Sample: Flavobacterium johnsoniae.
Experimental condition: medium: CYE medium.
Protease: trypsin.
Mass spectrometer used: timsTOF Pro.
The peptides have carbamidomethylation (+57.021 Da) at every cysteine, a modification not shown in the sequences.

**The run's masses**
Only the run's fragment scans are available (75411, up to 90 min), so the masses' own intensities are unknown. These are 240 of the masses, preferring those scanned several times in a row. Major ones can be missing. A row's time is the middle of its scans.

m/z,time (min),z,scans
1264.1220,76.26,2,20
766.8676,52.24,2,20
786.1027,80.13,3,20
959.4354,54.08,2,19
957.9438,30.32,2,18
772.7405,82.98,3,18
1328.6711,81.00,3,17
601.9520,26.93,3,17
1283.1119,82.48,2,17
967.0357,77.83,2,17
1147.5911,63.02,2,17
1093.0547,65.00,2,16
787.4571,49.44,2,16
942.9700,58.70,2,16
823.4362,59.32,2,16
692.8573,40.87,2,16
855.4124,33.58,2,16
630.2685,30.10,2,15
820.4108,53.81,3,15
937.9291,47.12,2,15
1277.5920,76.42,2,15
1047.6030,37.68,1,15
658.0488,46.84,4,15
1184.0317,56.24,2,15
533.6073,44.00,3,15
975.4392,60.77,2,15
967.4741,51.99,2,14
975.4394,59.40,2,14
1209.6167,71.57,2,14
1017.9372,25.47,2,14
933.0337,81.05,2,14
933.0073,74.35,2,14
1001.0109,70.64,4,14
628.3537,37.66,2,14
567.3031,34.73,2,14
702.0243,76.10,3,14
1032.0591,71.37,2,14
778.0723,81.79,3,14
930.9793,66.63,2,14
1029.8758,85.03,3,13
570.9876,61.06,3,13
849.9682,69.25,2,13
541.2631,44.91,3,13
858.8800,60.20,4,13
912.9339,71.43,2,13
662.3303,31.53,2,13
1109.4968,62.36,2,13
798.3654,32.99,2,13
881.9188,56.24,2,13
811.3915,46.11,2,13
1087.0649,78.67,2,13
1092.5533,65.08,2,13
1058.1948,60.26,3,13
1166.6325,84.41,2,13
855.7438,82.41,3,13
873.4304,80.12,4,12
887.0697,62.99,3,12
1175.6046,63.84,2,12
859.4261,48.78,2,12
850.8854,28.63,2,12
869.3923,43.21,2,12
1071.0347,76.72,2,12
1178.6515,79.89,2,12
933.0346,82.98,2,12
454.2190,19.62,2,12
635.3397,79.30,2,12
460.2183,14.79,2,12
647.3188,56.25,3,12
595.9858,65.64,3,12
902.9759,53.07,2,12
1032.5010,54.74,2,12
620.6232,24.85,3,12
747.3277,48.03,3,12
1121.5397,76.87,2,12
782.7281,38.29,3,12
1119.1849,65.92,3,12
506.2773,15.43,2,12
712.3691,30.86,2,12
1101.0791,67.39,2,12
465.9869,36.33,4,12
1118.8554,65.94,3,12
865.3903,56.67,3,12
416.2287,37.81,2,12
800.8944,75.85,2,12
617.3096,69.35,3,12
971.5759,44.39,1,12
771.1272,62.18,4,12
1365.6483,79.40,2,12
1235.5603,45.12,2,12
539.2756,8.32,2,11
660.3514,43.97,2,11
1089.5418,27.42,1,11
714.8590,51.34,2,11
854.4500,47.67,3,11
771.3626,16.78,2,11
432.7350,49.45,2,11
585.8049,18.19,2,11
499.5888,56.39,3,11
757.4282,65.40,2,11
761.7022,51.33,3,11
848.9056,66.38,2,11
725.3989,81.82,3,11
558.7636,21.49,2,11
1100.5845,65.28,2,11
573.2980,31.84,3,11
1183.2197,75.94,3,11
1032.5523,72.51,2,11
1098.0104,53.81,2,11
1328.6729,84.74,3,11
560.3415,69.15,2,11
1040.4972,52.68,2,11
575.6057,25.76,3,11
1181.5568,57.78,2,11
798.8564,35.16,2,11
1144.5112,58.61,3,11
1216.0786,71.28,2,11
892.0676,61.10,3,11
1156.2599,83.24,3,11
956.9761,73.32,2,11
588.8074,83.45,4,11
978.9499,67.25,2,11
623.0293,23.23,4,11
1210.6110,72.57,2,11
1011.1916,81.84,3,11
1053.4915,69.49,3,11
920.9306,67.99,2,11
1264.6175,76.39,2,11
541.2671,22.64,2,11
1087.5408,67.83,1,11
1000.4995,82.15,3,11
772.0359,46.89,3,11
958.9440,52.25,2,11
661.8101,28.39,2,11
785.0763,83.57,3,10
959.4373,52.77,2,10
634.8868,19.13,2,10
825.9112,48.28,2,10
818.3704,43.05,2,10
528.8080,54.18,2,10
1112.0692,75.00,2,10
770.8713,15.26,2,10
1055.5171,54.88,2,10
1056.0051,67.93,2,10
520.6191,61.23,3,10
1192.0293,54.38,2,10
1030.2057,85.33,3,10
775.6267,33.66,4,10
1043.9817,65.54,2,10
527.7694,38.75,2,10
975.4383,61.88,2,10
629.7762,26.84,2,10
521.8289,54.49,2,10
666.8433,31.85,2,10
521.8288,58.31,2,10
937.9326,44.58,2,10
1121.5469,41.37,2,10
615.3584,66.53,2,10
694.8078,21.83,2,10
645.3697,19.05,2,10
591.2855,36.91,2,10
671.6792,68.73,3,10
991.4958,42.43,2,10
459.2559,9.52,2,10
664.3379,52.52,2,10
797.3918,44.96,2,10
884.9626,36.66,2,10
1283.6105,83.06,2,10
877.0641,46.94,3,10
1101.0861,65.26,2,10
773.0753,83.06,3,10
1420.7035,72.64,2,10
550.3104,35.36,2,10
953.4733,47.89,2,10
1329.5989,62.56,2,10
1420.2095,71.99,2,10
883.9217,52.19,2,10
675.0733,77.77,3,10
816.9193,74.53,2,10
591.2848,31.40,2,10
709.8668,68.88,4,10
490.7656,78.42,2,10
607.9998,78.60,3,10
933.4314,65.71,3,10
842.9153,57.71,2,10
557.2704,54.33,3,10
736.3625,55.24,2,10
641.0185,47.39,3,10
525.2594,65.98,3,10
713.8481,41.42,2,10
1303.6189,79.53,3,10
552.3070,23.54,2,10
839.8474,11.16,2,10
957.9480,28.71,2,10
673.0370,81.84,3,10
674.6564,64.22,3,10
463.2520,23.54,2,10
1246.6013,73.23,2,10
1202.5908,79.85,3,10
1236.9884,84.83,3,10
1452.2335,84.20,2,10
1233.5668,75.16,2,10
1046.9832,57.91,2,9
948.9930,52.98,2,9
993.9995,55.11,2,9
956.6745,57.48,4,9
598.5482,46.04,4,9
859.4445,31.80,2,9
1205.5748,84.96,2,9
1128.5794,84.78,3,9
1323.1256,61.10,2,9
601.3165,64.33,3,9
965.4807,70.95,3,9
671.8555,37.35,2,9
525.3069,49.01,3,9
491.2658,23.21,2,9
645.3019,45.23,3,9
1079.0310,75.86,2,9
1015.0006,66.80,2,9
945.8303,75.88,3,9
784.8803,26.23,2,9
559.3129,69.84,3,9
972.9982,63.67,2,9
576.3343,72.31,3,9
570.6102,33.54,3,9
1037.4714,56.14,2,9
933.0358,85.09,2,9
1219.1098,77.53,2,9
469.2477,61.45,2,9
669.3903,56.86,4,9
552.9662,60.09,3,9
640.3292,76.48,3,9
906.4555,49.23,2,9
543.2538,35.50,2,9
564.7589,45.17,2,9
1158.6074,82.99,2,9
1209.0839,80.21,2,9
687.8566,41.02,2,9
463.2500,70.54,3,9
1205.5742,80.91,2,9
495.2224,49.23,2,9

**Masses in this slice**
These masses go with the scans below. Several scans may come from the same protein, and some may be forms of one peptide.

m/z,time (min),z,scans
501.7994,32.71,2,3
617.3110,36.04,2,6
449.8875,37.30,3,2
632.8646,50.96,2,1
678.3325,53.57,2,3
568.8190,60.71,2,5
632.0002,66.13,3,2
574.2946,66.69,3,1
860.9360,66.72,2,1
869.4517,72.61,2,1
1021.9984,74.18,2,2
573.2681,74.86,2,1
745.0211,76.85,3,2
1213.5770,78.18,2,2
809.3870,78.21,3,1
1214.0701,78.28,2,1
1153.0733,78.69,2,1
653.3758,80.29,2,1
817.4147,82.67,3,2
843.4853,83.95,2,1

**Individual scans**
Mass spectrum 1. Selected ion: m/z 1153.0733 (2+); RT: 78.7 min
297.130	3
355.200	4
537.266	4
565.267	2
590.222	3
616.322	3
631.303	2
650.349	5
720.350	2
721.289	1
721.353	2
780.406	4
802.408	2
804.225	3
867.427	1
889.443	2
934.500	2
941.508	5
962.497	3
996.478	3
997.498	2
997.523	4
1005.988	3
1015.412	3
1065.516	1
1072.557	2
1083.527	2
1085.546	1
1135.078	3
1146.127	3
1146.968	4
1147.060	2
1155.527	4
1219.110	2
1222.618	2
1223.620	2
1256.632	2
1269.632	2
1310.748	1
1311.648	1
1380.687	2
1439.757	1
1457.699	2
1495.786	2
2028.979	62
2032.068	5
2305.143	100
Candidate: YLPLYSTSASWAVSEENFLK [90%]
From: SusC-like TonB-dependent receptor (Fjoh_4671, A5FAV4)
Annotated peaks: 2305.143 p, 2028.979 y18, 650.349 b5, 1005.988 y18-H2O++, 1083.527 b10, 1380.687 y12, 1222.618 y10, 1269.632 b11, 1065.516 b10-H2O

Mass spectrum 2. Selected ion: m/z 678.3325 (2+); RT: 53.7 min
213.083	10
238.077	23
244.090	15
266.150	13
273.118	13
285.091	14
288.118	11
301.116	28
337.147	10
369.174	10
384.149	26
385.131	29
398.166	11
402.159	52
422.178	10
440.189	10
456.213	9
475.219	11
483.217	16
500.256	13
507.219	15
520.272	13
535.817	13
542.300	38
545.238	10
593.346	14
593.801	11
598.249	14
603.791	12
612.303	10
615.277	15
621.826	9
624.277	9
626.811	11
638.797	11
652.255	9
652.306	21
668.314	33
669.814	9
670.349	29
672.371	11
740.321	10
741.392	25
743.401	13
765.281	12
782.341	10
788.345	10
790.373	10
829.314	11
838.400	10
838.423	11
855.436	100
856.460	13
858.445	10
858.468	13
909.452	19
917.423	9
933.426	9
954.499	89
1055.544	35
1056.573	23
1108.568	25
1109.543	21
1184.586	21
Candidate: NGETVNAQTFFK [99%]
From: SusC-like TonB-dependent receptor (Fjoh_4671, A5FAV4)
Annotated peaks: 855.436 y7, 954.499 y8, 402.159 b4, 542.300 y4, 1055.544 y9, 385.131 b4-NH3, 670.349 y5, 301.116 b3, 384.149 b4-H2O, 741.392 y6, 1184.586 y10, 483.217 b5-H2O, 615.277 b6, 598.249 b6-NH3, 273.118 a3, 288.118 GET internal, 838.400 y7-NH3, 612.303 y11-H2O++, 669.814 p-NH3++

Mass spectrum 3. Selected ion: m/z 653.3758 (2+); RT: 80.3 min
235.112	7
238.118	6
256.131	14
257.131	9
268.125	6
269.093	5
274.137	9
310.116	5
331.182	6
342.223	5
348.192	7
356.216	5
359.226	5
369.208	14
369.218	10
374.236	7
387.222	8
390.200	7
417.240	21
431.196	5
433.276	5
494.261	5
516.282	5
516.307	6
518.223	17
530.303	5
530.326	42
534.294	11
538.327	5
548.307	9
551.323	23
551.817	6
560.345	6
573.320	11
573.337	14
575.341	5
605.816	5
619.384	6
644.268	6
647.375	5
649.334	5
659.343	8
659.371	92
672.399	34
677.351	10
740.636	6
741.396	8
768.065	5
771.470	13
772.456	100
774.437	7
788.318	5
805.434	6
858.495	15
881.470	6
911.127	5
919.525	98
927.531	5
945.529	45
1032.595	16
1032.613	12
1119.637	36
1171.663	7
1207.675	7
Candidate: VSSLFLELLER [99%]
From: Transcriptional regulator, AraC family (SAMN05444388_10156, A0A1M5FQV7)
Annotated peaks: 772.456 y6, 919.525 y7, 659.371 y5, 530.326 y4, 1119.637 y9, 551.323 y9-H2O++, 417.240 y3, 256.131 b3-H2O, 1032.613 y8, 534.294 b5, 369.218 b4-H2O, 274.137 b3, 387.222 b4, 390.200 FLE internal, 348.192 SLF internal, 619.384 a6, 551.817 y9-NH3++, 356.216 LEL internal, 647.375 b6, 516.282 b5-H2O, 359.226 a4
Probably mixed in: DFVSSVVGEIVR, 2+, precursor 653.85. Ions: 573.337 y5, 672.399 y6, 771.470 y7, 945.529 y9

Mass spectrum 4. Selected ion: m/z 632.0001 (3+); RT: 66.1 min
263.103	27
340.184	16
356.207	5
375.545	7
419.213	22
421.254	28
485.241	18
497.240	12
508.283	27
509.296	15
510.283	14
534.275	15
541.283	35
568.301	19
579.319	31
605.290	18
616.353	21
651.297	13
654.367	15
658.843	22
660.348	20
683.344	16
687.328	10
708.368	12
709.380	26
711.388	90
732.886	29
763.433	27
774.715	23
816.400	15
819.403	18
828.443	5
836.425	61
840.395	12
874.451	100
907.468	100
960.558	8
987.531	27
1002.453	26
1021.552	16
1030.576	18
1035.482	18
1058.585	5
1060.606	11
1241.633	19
Candidate: RAQQGIGYLAQEASVFR [99%]
From: Lipopolysaccharide export system ATP-binding protein (SAMN05444388_103272, A0A1M7DH59)
Annotated peaks: 874.451 b8, 907.468 y8, 711.388 b7, 836.425 y7, 541.283 b5, 579.319 y5, 421.254 y3, 508.283 y4, 987.531 b9, 819.403 y7-NH3, 1030.576 a10, 654.367 b6, 708.368 y6, 356.207 b3, 1058.585 b10

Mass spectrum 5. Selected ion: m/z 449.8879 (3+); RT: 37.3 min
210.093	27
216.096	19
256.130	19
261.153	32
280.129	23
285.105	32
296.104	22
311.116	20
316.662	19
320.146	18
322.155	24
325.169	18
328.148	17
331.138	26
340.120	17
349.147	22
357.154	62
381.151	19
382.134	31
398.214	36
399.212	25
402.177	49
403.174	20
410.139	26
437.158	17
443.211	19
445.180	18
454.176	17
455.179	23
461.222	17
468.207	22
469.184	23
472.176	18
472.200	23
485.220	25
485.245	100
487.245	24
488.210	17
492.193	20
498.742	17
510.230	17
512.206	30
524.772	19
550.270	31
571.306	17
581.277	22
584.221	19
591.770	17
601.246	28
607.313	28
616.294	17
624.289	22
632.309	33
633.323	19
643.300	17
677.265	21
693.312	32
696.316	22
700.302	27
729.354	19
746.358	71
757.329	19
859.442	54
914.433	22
Candidate: WNTSINFSHNK [99%]
From: SusC-like TonB-dependent receptor (Fjoh_4671, A5FAV4)
Annotated peaks: 485.245 y4, 746.358 y6, 859.442 y7, 402.177 b3, 398.214 y3, 632.309 y5, 261.153 y2, 331.138 NFS-H2O internal, 349.147 NFS internal, 581.277 y10++, 316.662 y5++, 472.176 b4-NH3

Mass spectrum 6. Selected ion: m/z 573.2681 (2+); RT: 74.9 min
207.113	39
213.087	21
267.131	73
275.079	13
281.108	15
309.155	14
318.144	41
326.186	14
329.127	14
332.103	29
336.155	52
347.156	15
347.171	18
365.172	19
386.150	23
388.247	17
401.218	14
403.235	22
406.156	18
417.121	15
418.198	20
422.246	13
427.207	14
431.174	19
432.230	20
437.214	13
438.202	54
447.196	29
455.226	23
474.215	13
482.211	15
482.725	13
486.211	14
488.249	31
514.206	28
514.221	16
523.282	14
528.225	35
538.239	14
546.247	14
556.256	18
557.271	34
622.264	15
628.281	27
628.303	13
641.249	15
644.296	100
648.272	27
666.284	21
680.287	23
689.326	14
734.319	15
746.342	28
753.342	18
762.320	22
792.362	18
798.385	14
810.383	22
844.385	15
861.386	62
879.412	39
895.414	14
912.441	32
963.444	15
Candidate: SFTLGCNVTF [90%]
From: SusC-like TonB-dependent receptor (Fjoh_4671, A5FAV4)
Annotated peaks: 267.131 y2, 861.386 b8-H2O, 336.155 b3, 318.144 b3-H2O, 207.113 a2, 879.412 b8, 488.249 b5-H2O, 332.103 GCN internal, 648.272 b6-H2O, 762.320 b7-H2O, 810.383 y7, 666.284 b6, 792.362 y7-H2O, 622.264 y5-H2O

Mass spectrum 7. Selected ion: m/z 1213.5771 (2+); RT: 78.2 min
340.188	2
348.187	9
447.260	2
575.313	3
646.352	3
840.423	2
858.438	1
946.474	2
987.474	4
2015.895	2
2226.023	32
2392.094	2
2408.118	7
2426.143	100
Candidate: SLPLENGFEFTNMNWAQVSNK [90%]
From: SusC-like TonB-dependent receptor (Fjoh_4671, A5FAV4)
Annotated peaks: 2426.143 p, 2226.023 y19, 348.187 y3, 987.474 b9, 646.352 y6, 575.313 y5, 2015.895 y17, 946.474 y8, 447.260 y4, 340.188 PLE internal, 840.423 b8-H2O, 858.438 b8

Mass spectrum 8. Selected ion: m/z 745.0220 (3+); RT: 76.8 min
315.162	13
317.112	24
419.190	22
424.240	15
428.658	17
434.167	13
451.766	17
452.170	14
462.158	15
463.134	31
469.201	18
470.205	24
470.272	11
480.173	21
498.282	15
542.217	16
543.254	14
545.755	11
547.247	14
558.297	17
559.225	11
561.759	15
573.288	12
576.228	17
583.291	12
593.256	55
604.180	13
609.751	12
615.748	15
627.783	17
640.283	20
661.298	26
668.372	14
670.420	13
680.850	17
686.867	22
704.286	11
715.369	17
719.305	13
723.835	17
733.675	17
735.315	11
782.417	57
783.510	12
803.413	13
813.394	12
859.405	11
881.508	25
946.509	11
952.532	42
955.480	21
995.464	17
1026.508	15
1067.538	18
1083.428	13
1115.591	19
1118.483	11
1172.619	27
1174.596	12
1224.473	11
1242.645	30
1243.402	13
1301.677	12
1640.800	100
Candidate: DNSYLPNQEGYAVNAVFGFK [99%]
From: SusC-like TonB-dependent receptor (Fjoh_4671, A5FAV4)
Annotated peaks: 1640.800 y15, 782.417 y7, 593.256 b5, 952.532 y9, 1172.619 y11, 317.112 b3, 480.173 b4, 1115.591 y10, 576.228 b5-NH3, 558.297 y10++, 715.369 y13++, 462.158 b4-H2O, 668.372 y6, 1301.677 y12, 1118.483 b10

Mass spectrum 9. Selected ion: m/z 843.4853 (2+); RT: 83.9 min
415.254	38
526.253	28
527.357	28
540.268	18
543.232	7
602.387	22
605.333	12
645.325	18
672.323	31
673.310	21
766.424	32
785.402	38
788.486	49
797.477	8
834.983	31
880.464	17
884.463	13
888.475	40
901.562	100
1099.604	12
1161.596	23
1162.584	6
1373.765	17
Candidate: LSIEDNILSVLQLTK [90%]
From: Lipopolysaccharide export system ATP-binding protein (SAMN05444388_103272, A0A1M7DH59)
Annotated peaks: 901.562 y8, 788.486 y7, 785.402 b7, 672.323 b6, 834.983 p-NH3++, 602.387 y5, 540.268 b5-H2O, 880.464 b8-H2O

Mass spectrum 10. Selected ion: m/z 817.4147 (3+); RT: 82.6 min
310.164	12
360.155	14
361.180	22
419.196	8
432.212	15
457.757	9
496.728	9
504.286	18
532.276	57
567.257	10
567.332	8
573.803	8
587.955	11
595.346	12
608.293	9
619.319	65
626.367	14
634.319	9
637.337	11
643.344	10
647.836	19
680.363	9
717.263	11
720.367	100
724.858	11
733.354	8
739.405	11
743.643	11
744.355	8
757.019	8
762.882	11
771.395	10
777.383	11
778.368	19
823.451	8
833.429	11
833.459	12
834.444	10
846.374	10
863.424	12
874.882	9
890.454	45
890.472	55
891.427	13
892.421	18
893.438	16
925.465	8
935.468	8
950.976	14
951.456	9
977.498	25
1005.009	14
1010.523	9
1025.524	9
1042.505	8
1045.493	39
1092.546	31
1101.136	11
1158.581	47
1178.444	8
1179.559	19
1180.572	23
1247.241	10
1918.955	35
Candidate: LVDGFPDFPGIISDSGLTPAEFR [99%]
From: SusC-like TonB-dependent receptor (Fjoh_4671, A5FAV4)
Annotated peaks: 720.367 y6, 619.319 y5, 532.276 b5, 890.472 y8, 1158.581 b11, 1045.493 b10, 1918.955 y18, 977.498 y9, 1180.572 y11 13C, 1179.559 y11, 360.155 FPD internal, 950.976 y18-H2O++, 891.427 b8, 833.459 y7, 863.424 a8, 310.164 y5++, 771.395 y15-H2O++, 951.456 y18-NH3++, 744.355 b7

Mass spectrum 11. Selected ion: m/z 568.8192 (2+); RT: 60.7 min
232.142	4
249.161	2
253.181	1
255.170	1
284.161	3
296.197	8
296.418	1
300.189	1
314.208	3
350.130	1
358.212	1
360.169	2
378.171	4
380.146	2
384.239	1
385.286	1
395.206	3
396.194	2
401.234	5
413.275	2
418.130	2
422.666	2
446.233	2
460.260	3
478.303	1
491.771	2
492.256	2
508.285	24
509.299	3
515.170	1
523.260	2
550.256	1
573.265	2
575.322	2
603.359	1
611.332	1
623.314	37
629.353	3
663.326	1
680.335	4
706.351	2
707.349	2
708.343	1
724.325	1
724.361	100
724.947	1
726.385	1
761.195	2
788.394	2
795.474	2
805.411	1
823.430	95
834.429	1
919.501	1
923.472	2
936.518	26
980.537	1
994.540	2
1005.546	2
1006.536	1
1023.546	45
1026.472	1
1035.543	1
Candidate: ISIVTDIYGR [99%]
From: SusC-like TonB-dependent receptor (Fjoh_4671, A5FAV4)
Annotated peaks: 724.361 y6, 823.430 y7, 1023.546 y9, 623.314 y5, 936.518 y8, 508.285 y4, 296.197 b3-H2O, 378.171 y3-NH3, 232.142 y2, 314.208 b3, 629.353 b6, 395.206 y3, 1005.546 y9-H2O, 413.275 b4, 706.351 y6-H2O, 611.332 b6-H2O, 805.411 y7-H2O, 919.501 y8-NH3, 300.189 SIV internal, 1006.536 y9-NH3

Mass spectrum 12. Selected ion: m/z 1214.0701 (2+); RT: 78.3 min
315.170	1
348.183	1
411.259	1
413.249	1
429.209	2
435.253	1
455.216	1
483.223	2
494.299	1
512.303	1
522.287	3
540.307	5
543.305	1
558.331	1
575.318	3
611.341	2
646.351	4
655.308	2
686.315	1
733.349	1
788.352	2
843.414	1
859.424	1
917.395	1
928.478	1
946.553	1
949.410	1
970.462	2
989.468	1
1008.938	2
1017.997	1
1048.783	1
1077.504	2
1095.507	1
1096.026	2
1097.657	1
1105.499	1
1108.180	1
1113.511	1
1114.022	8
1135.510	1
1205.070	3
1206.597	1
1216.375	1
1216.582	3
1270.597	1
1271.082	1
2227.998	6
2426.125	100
Compared with scan 7, this peptide measures about 0.99 Da heavier. Recurring here: that scan's y3, y5 and y6. Shifted by that mass: that scan's b8 to 859.424.
Candidate: SLPLEN[+0.9840]GFEFTNMNWAQVSNK [85%]
From: SusC-like TonB-dependent receptor (Fjoh_4671, A5FAV4)
Annotated peaks: 1114.022 y19++, 540.307 b5, 646.351 y6, 575.318 y5, 1205.070 p-H2O++, 522.287 b5-H2O, 1077.504 y9, 1008.938 y17++, 429.209 QVSN internal, 970.462 b9-H2O, 348.183 y3, 455.216 PLEN[+0.9840] internal, 512.303 a5, 1105.499 y19-NH3++, 411.259 b4, 859.424 b8, 928.478 y8-H2O, 1135.510 b10

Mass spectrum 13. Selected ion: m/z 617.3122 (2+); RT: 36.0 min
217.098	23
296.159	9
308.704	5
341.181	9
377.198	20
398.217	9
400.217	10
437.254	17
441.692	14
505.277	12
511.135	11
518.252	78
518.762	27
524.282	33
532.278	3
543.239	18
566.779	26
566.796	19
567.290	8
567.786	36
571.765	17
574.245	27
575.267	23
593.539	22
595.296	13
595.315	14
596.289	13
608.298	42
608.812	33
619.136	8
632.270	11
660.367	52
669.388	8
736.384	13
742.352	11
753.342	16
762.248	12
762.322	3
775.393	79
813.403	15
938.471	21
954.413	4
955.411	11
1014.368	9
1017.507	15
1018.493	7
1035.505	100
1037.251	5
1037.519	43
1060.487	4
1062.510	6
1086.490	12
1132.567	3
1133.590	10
Candidate: TPPYN[+0.9840]GTLVDR [95%]
From: SusC-like TonB-dependent receptor (Fjoh_4671, A5FAV4)
Annotated peaks: 1035.505 y9, 775.393 y7, 518.252 y9++, 660.367 y6, 608.298 p-H2O++, 574.245 b5, 566.779 y10++, 938.471 y8, 1017.507 y9-H2O, 296.159 b3, 1018.493 y9-NH3, 1132.567 y10

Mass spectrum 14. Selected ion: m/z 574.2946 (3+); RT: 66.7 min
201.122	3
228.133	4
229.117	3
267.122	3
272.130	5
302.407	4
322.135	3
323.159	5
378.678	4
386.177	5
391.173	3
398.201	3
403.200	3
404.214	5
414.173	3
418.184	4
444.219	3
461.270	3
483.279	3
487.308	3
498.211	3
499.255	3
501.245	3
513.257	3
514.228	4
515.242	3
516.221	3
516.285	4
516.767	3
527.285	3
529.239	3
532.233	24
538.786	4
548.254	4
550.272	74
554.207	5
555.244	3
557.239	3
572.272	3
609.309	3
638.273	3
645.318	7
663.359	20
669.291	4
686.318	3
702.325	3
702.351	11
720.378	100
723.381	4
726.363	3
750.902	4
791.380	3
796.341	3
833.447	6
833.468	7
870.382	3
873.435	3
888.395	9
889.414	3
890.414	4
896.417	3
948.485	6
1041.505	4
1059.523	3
Candidate: TTNTNIGADIGLFNNR [99%]
From: SusC-like TonB-dependent receptor (Fjoh_4671, A5FAV4)
Annotated peaks: 720.378 y6, 550.272 y4, 532.233 b5, 663.359 y5, 702.351 b7, 888.395 b9, 833.468 y7, 645.318 b6, 948.485 y8, 386.177 y3-NH3, 272.130 y2-NH3, 538.786 y10++, 1041.505 b11-NH3, 514.228 b5-H2O, 228.133 NI internal, 229.117 DI internal, 403.200 y3, 870.382 b9-H2O, 201.122 DI-CO internal, 267.122 y4-NH3++, 1059.523 y10-NH3

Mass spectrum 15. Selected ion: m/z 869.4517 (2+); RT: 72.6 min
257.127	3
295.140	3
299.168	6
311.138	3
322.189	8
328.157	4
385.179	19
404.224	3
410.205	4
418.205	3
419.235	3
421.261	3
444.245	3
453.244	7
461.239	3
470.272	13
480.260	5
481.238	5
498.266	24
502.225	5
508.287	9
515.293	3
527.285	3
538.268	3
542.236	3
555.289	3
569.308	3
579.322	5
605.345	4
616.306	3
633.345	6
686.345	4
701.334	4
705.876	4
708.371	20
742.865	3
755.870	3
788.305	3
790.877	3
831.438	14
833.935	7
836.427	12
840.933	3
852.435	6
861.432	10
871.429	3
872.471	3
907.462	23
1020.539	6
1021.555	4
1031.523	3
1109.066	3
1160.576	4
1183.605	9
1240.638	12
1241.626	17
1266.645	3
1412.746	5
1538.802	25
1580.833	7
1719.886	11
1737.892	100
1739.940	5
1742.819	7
Compared with scan 4, this peptide measures about 156.09 Da lighter. Recurring here: that scan's y3, y4, y5, y6, y7 and y8. Moved by the same mass: that scan's b6 to 498.266 (b5 here), b7 to 555.289 (b6 here), b9 to 831.438 (b8 here).
Candidate: AQQGIGYLAQEASVFR [99%]
From: Lipopolysaccharide export system ATP-binding protein (SAMN05444388_103272, A0A1M7DH59)
Annotated peaks: 1737.892 p, 1538.802 y14, 498.266 b5, 907.462 y8, 708.371 y6, 385.179 b4, 831.438 b8, 470.272 a5, 1240.638 y11, 836.427 y7, 508.287 y4, 1183.605 y10, 322.189 y2, 833.935 y15++, 1020.539 y9, 481.238 b5-NH3, 480.260 b5-H2O, 579.322 y5, 701.334 b7-NH3, 705.876 y13++, 328.157 b3, 404.224 y3-NH3, 257.127 QQ internal, 555.289 b6, 538.268 b6-NH3, 421.261 y3, 311.138 b3-NH3

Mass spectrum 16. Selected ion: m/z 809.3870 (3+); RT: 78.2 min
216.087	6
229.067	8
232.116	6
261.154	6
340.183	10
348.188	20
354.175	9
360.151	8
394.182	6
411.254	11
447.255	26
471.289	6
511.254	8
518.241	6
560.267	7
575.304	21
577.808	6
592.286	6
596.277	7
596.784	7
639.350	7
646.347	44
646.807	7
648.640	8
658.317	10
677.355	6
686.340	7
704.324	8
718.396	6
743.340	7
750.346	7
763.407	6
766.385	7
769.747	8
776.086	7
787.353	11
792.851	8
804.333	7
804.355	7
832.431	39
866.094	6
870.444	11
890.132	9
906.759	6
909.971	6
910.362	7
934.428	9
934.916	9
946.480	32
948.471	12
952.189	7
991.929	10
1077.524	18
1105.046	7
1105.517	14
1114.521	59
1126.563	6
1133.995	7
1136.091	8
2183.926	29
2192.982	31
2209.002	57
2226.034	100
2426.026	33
The same neutral mass as scan 7, at another charge and at about the same time. Recurring here: scan 7's y3, y4, y5, y6, y8 and y19.
Candidate: SLPLENGFEFTNMNWAQVSNK [99%]
From: SusC-like TonB-dependent receptor (Fjoh_4671, A5FAV4)
Annotated peaks: 2226.034 y19, 2209.002 y19-NH3, 646.347 y6, 832.431 y7, 946.480 y8, 447.255 y4, 575.304 y5, 348.188 y3, 1077.524 y9, 411.254 b4, 658.317 PLENGF internal, 934.916 y16-H2O++, 596.784 y10++ 13C, 596.277 y10++, 646.807 y11++, 261.154 y2

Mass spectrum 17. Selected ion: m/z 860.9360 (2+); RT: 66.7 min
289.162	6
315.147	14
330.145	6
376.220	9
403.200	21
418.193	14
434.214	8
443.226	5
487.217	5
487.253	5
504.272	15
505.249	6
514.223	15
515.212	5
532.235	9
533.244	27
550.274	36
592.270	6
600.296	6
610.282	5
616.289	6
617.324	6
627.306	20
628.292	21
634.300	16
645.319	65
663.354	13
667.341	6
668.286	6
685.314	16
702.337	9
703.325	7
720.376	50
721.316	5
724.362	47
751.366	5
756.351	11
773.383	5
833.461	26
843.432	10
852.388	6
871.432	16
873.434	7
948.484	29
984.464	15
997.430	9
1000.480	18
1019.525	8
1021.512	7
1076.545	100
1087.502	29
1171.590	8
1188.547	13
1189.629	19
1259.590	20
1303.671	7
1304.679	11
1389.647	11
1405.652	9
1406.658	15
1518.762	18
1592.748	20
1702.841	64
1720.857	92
Same neutral mass as scan 14, in a different charge state and at about the same time. Shared peaks include scan 14's b6, b7, y3, y4, y5, y6, y7 and y8.
Candidate: TTNTNIGADIGLFNNR [99%]
From: SusC-like TonB-dependent receptor (Fjoh_4671, A5FAV4)
Annotated peaks: 1076.545 y10, 1720.857 p, 645.319 b6, 720.376 y6, 550.274 y4, 948.484 y8, 533.244 y4-NH3, 833.461 y7, 628.292 b6-NH3, 403.200 y3, 627.306 b6-H2O, 1189.629 y11, 1518.762 y14, 685.314 b7-NH3, 984.464 b10-NH3, 514.223 b5-H2O, 418.193 b4, 663.354 y5, 756.351 b8-NH3, 1304.679 y12 13C, 532.235 b5, 702.337 b7, 1019.525 y9, 1171.590 b12, 1303.671 y12, 289.162 y2, 617.324 a6, 773.383 b8, 515.212 b5-NH3, 443.226 NTNI internal, 751.366 y14-NH3++
Probably mixed in: GAWFATSQFGYQQTK, 2+, precursor 860.41. Ions: 376.220 y3, 634.300 b6, 667.341 y5, 724.362 y6, 871.432 y7

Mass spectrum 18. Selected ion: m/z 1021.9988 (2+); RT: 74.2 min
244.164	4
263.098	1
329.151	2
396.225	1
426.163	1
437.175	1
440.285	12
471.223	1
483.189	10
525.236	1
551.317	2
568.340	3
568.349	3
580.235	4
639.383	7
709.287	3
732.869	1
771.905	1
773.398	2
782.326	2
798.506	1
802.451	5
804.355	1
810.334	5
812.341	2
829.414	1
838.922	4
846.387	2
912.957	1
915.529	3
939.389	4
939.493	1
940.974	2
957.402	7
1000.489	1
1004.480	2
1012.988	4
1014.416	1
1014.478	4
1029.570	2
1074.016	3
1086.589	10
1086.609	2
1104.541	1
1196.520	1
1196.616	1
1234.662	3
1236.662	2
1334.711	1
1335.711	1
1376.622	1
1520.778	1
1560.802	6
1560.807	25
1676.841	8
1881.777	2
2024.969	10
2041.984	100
Candidate: GYFDPETFGNIYAQPVPK [99%]
From: SusC-like TonB-dependent receptor (Fjoh_4671, A5FAV4)
Annotated peaks: 1560.807 y14, 440.285 y4, 1086.589 y10, 483.189 b4, 957.402 b8, 639.383 y6, 802.451 y7, 810.334 b7, 244.164 y2, 580.235 b5, 1012.988 p-H2O++, 939.389 b8-H2O, 709.287 b6, 568.349 y5, 915.529 y8, 1029.570 y9, 551.317 y5-NH3, 1335.711 y12 13C, 1014.416 b9, 396.225 AQPV internal, 1334.711 y12, 771.905 y14-H2O++, 829.414 y15-H2O++, 426.163 YFD internal

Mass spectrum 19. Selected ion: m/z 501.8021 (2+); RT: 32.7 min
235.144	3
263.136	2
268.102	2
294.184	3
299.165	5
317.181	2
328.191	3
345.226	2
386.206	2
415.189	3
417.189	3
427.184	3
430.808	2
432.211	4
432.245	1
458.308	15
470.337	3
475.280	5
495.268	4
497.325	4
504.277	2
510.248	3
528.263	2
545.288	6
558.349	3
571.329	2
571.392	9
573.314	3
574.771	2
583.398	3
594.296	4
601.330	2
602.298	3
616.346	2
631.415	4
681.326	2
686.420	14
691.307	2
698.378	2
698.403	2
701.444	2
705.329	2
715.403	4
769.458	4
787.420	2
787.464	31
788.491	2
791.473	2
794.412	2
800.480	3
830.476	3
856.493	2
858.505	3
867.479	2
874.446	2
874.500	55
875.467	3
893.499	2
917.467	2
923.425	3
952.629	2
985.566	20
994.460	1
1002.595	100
Candidate: KSTDLIGLR [99%]
From: SusC-like TonB-dependent receptor (Fjoh_4671, A5FAV4)
Annotated peaks: 1002.595 p, 874.500 y8, 787.464 y7, 458.308 y4, 686.420 y6, 571.392 y5, 545.288 b5, 715.403 b7, 432.211 b4, 769.458 y7-H2O, 415.189 b4-NH3, 328.191 y3-NH3, 528.263 b5-NH3, 345.226 y3, 856.493 y8-H2O, 317.181 b3, 698.378 b7-NH3

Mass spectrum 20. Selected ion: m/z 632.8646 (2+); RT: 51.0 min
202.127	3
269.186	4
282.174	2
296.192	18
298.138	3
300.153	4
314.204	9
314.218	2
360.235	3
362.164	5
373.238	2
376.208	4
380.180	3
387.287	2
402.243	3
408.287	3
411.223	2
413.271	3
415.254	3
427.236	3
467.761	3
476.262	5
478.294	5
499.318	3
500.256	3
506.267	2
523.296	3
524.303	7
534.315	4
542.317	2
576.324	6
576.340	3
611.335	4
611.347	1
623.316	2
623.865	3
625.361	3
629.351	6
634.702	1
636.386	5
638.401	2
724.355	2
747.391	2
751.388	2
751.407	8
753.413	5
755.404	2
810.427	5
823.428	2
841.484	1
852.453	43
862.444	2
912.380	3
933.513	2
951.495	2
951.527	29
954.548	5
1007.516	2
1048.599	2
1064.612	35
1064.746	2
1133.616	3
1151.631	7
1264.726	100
Against scan 11, this peptide measures about 128.09 Da heavier. Recurring here: scan 11's b3, b4 and b6. Shifted by that mass: that scan's y2 to 360.235 (y3 here), y3 to 523.296 (y4 here), y4 to 636.386 (y5 here), y5 to 751.407 (y6 here), y6 to 852.453 (y7 here).
Candidate: ISIVTDIYGRK [99%]
From: SusC-like TonB-dependent receptor (Fjoh_4671, A5FAV4)
Annotated peaks: 1264.726 p, 852.453 y7, 1064.612 y9, 951.527 y8, 296.192 b3-H2O, 314.204 b3, 751.407 y6, 524.303 y9-NH3++, 1151.631 y10, 629.351 b6, 576.324 y10++, 476.262 y8++, 636.386 y5, 376.208 y6++, 611.335 b6-H2O, 623.865 p-H2O++, 360.235 y3, 413.271 b4, 523.296 y4, 467.761 y8-NH3++, 1133.616 y10-H2O, 933.513 y8-H2O, 506.267 y4-NH3

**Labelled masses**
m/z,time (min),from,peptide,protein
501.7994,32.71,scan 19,KSTDLIGLR,SusC-like TonB-dependent receptor (A5FAV4)
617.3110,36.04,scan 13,TPPYN[+0.9840]GTLVDR,SusC-like TonB-dependent receptor (A5FAV4)
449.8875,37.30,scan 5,WNTSINFSHNK,SusC-like TonB-dependent receptor (A5FAV4)
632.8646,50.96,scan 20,ISIVTDIYGRK,SusC-like TonB-dependent receptor (A5FAV4)
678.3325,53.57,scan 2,NGETVNAQTFFK,SusC-like TonB-dependent receptor (A5FAV4)
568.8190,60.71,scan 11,ISIVTDIYGR,SusC-like TonB-dependent receptor (A5FAV4)
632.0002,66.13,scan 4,RAQQGIGYLAQEASVFR,Lipopolysaccharide export system ATP-binding protein (A0A1M7DH59)
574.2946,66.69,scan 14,TTNTNIGADIGLFNNR,SusC-like TonB-dependent receptor (A5FAV4)
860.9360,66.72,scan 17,TTNTNIGADIGLFNNR,SusC-like TonB-dependent receptor (A5FAV4)
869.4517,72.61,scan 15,AQQGIGYLAQEASVFR,Lipopolysaccharide export system ATP-binding protein (A0A1M7DH59)
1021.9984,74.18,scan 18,GYFDPETFGNIYAQPVPK,SusC-like TonB-dependent receptor (A5FAV4)
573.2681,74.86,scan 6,SFTLGCNVTF,SusC-like TonB-dependent receptor (A5FAV4)
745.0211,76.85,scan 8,DNSYLPNQEGYAVNAVFGFK,SusC-like TonB-dependent receptor (A5FAV4)
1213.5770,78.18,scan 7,SLPLENGFEFTNMNWAQVSNK,SusC-like TonB-dependent receptor (A5FAV4)
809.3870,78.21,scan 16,SLPLENGFEFTNMNWAQVSNK,SusC-like TonB-dependent receptor (A5FAV4)
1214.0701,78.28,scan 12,SLPLEN[+0.9840]GFEFTNMNWAQVSNK,SusC-like TonB-dependent receptor (A5FAV4)
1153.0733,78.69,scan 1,YLPLYSTSASWAVSEENFLK,SusC-like TonB-dependent receptor (A5FAV4)
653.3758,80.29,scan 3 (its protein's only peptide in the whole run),VSSLFLELLER,"Transcriptional regulator, AraC family (A0A1M5FQV7) (rests on one peptide)"
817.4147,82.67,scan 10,LVDGFPDFPGIISDSGLTPAEFR,SusC-like TonB-dependent receptor (A5FAV4)
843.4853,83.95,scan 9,LSIEDNILSVLQLTK,Lipopolysaccharide export system ATP-binding protein (A0A1M7DH59)

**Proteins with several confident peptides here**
- Scans 1, 2, 5, 6, 7, 8, 10, 11, 12, 13, 14, 16, 17, 18, 19 and 20: 13 peptides of SusC-like TonB-dependent receptor (Fjoh_4671, A5FAV4). These scans cover residues 684-703, 764-819, 837-847, 857-876, 892-926, 969-979 and 1084-1111 of its 1111 residues.
- Scans 4, 9 and 15: 3 peptides of Lipopolysaccharide export system ATP-binding protein (SAMN05444388_103272, A0A1M7DH59). These scans cover residues 74-90 and 92-106 of its 246 residues.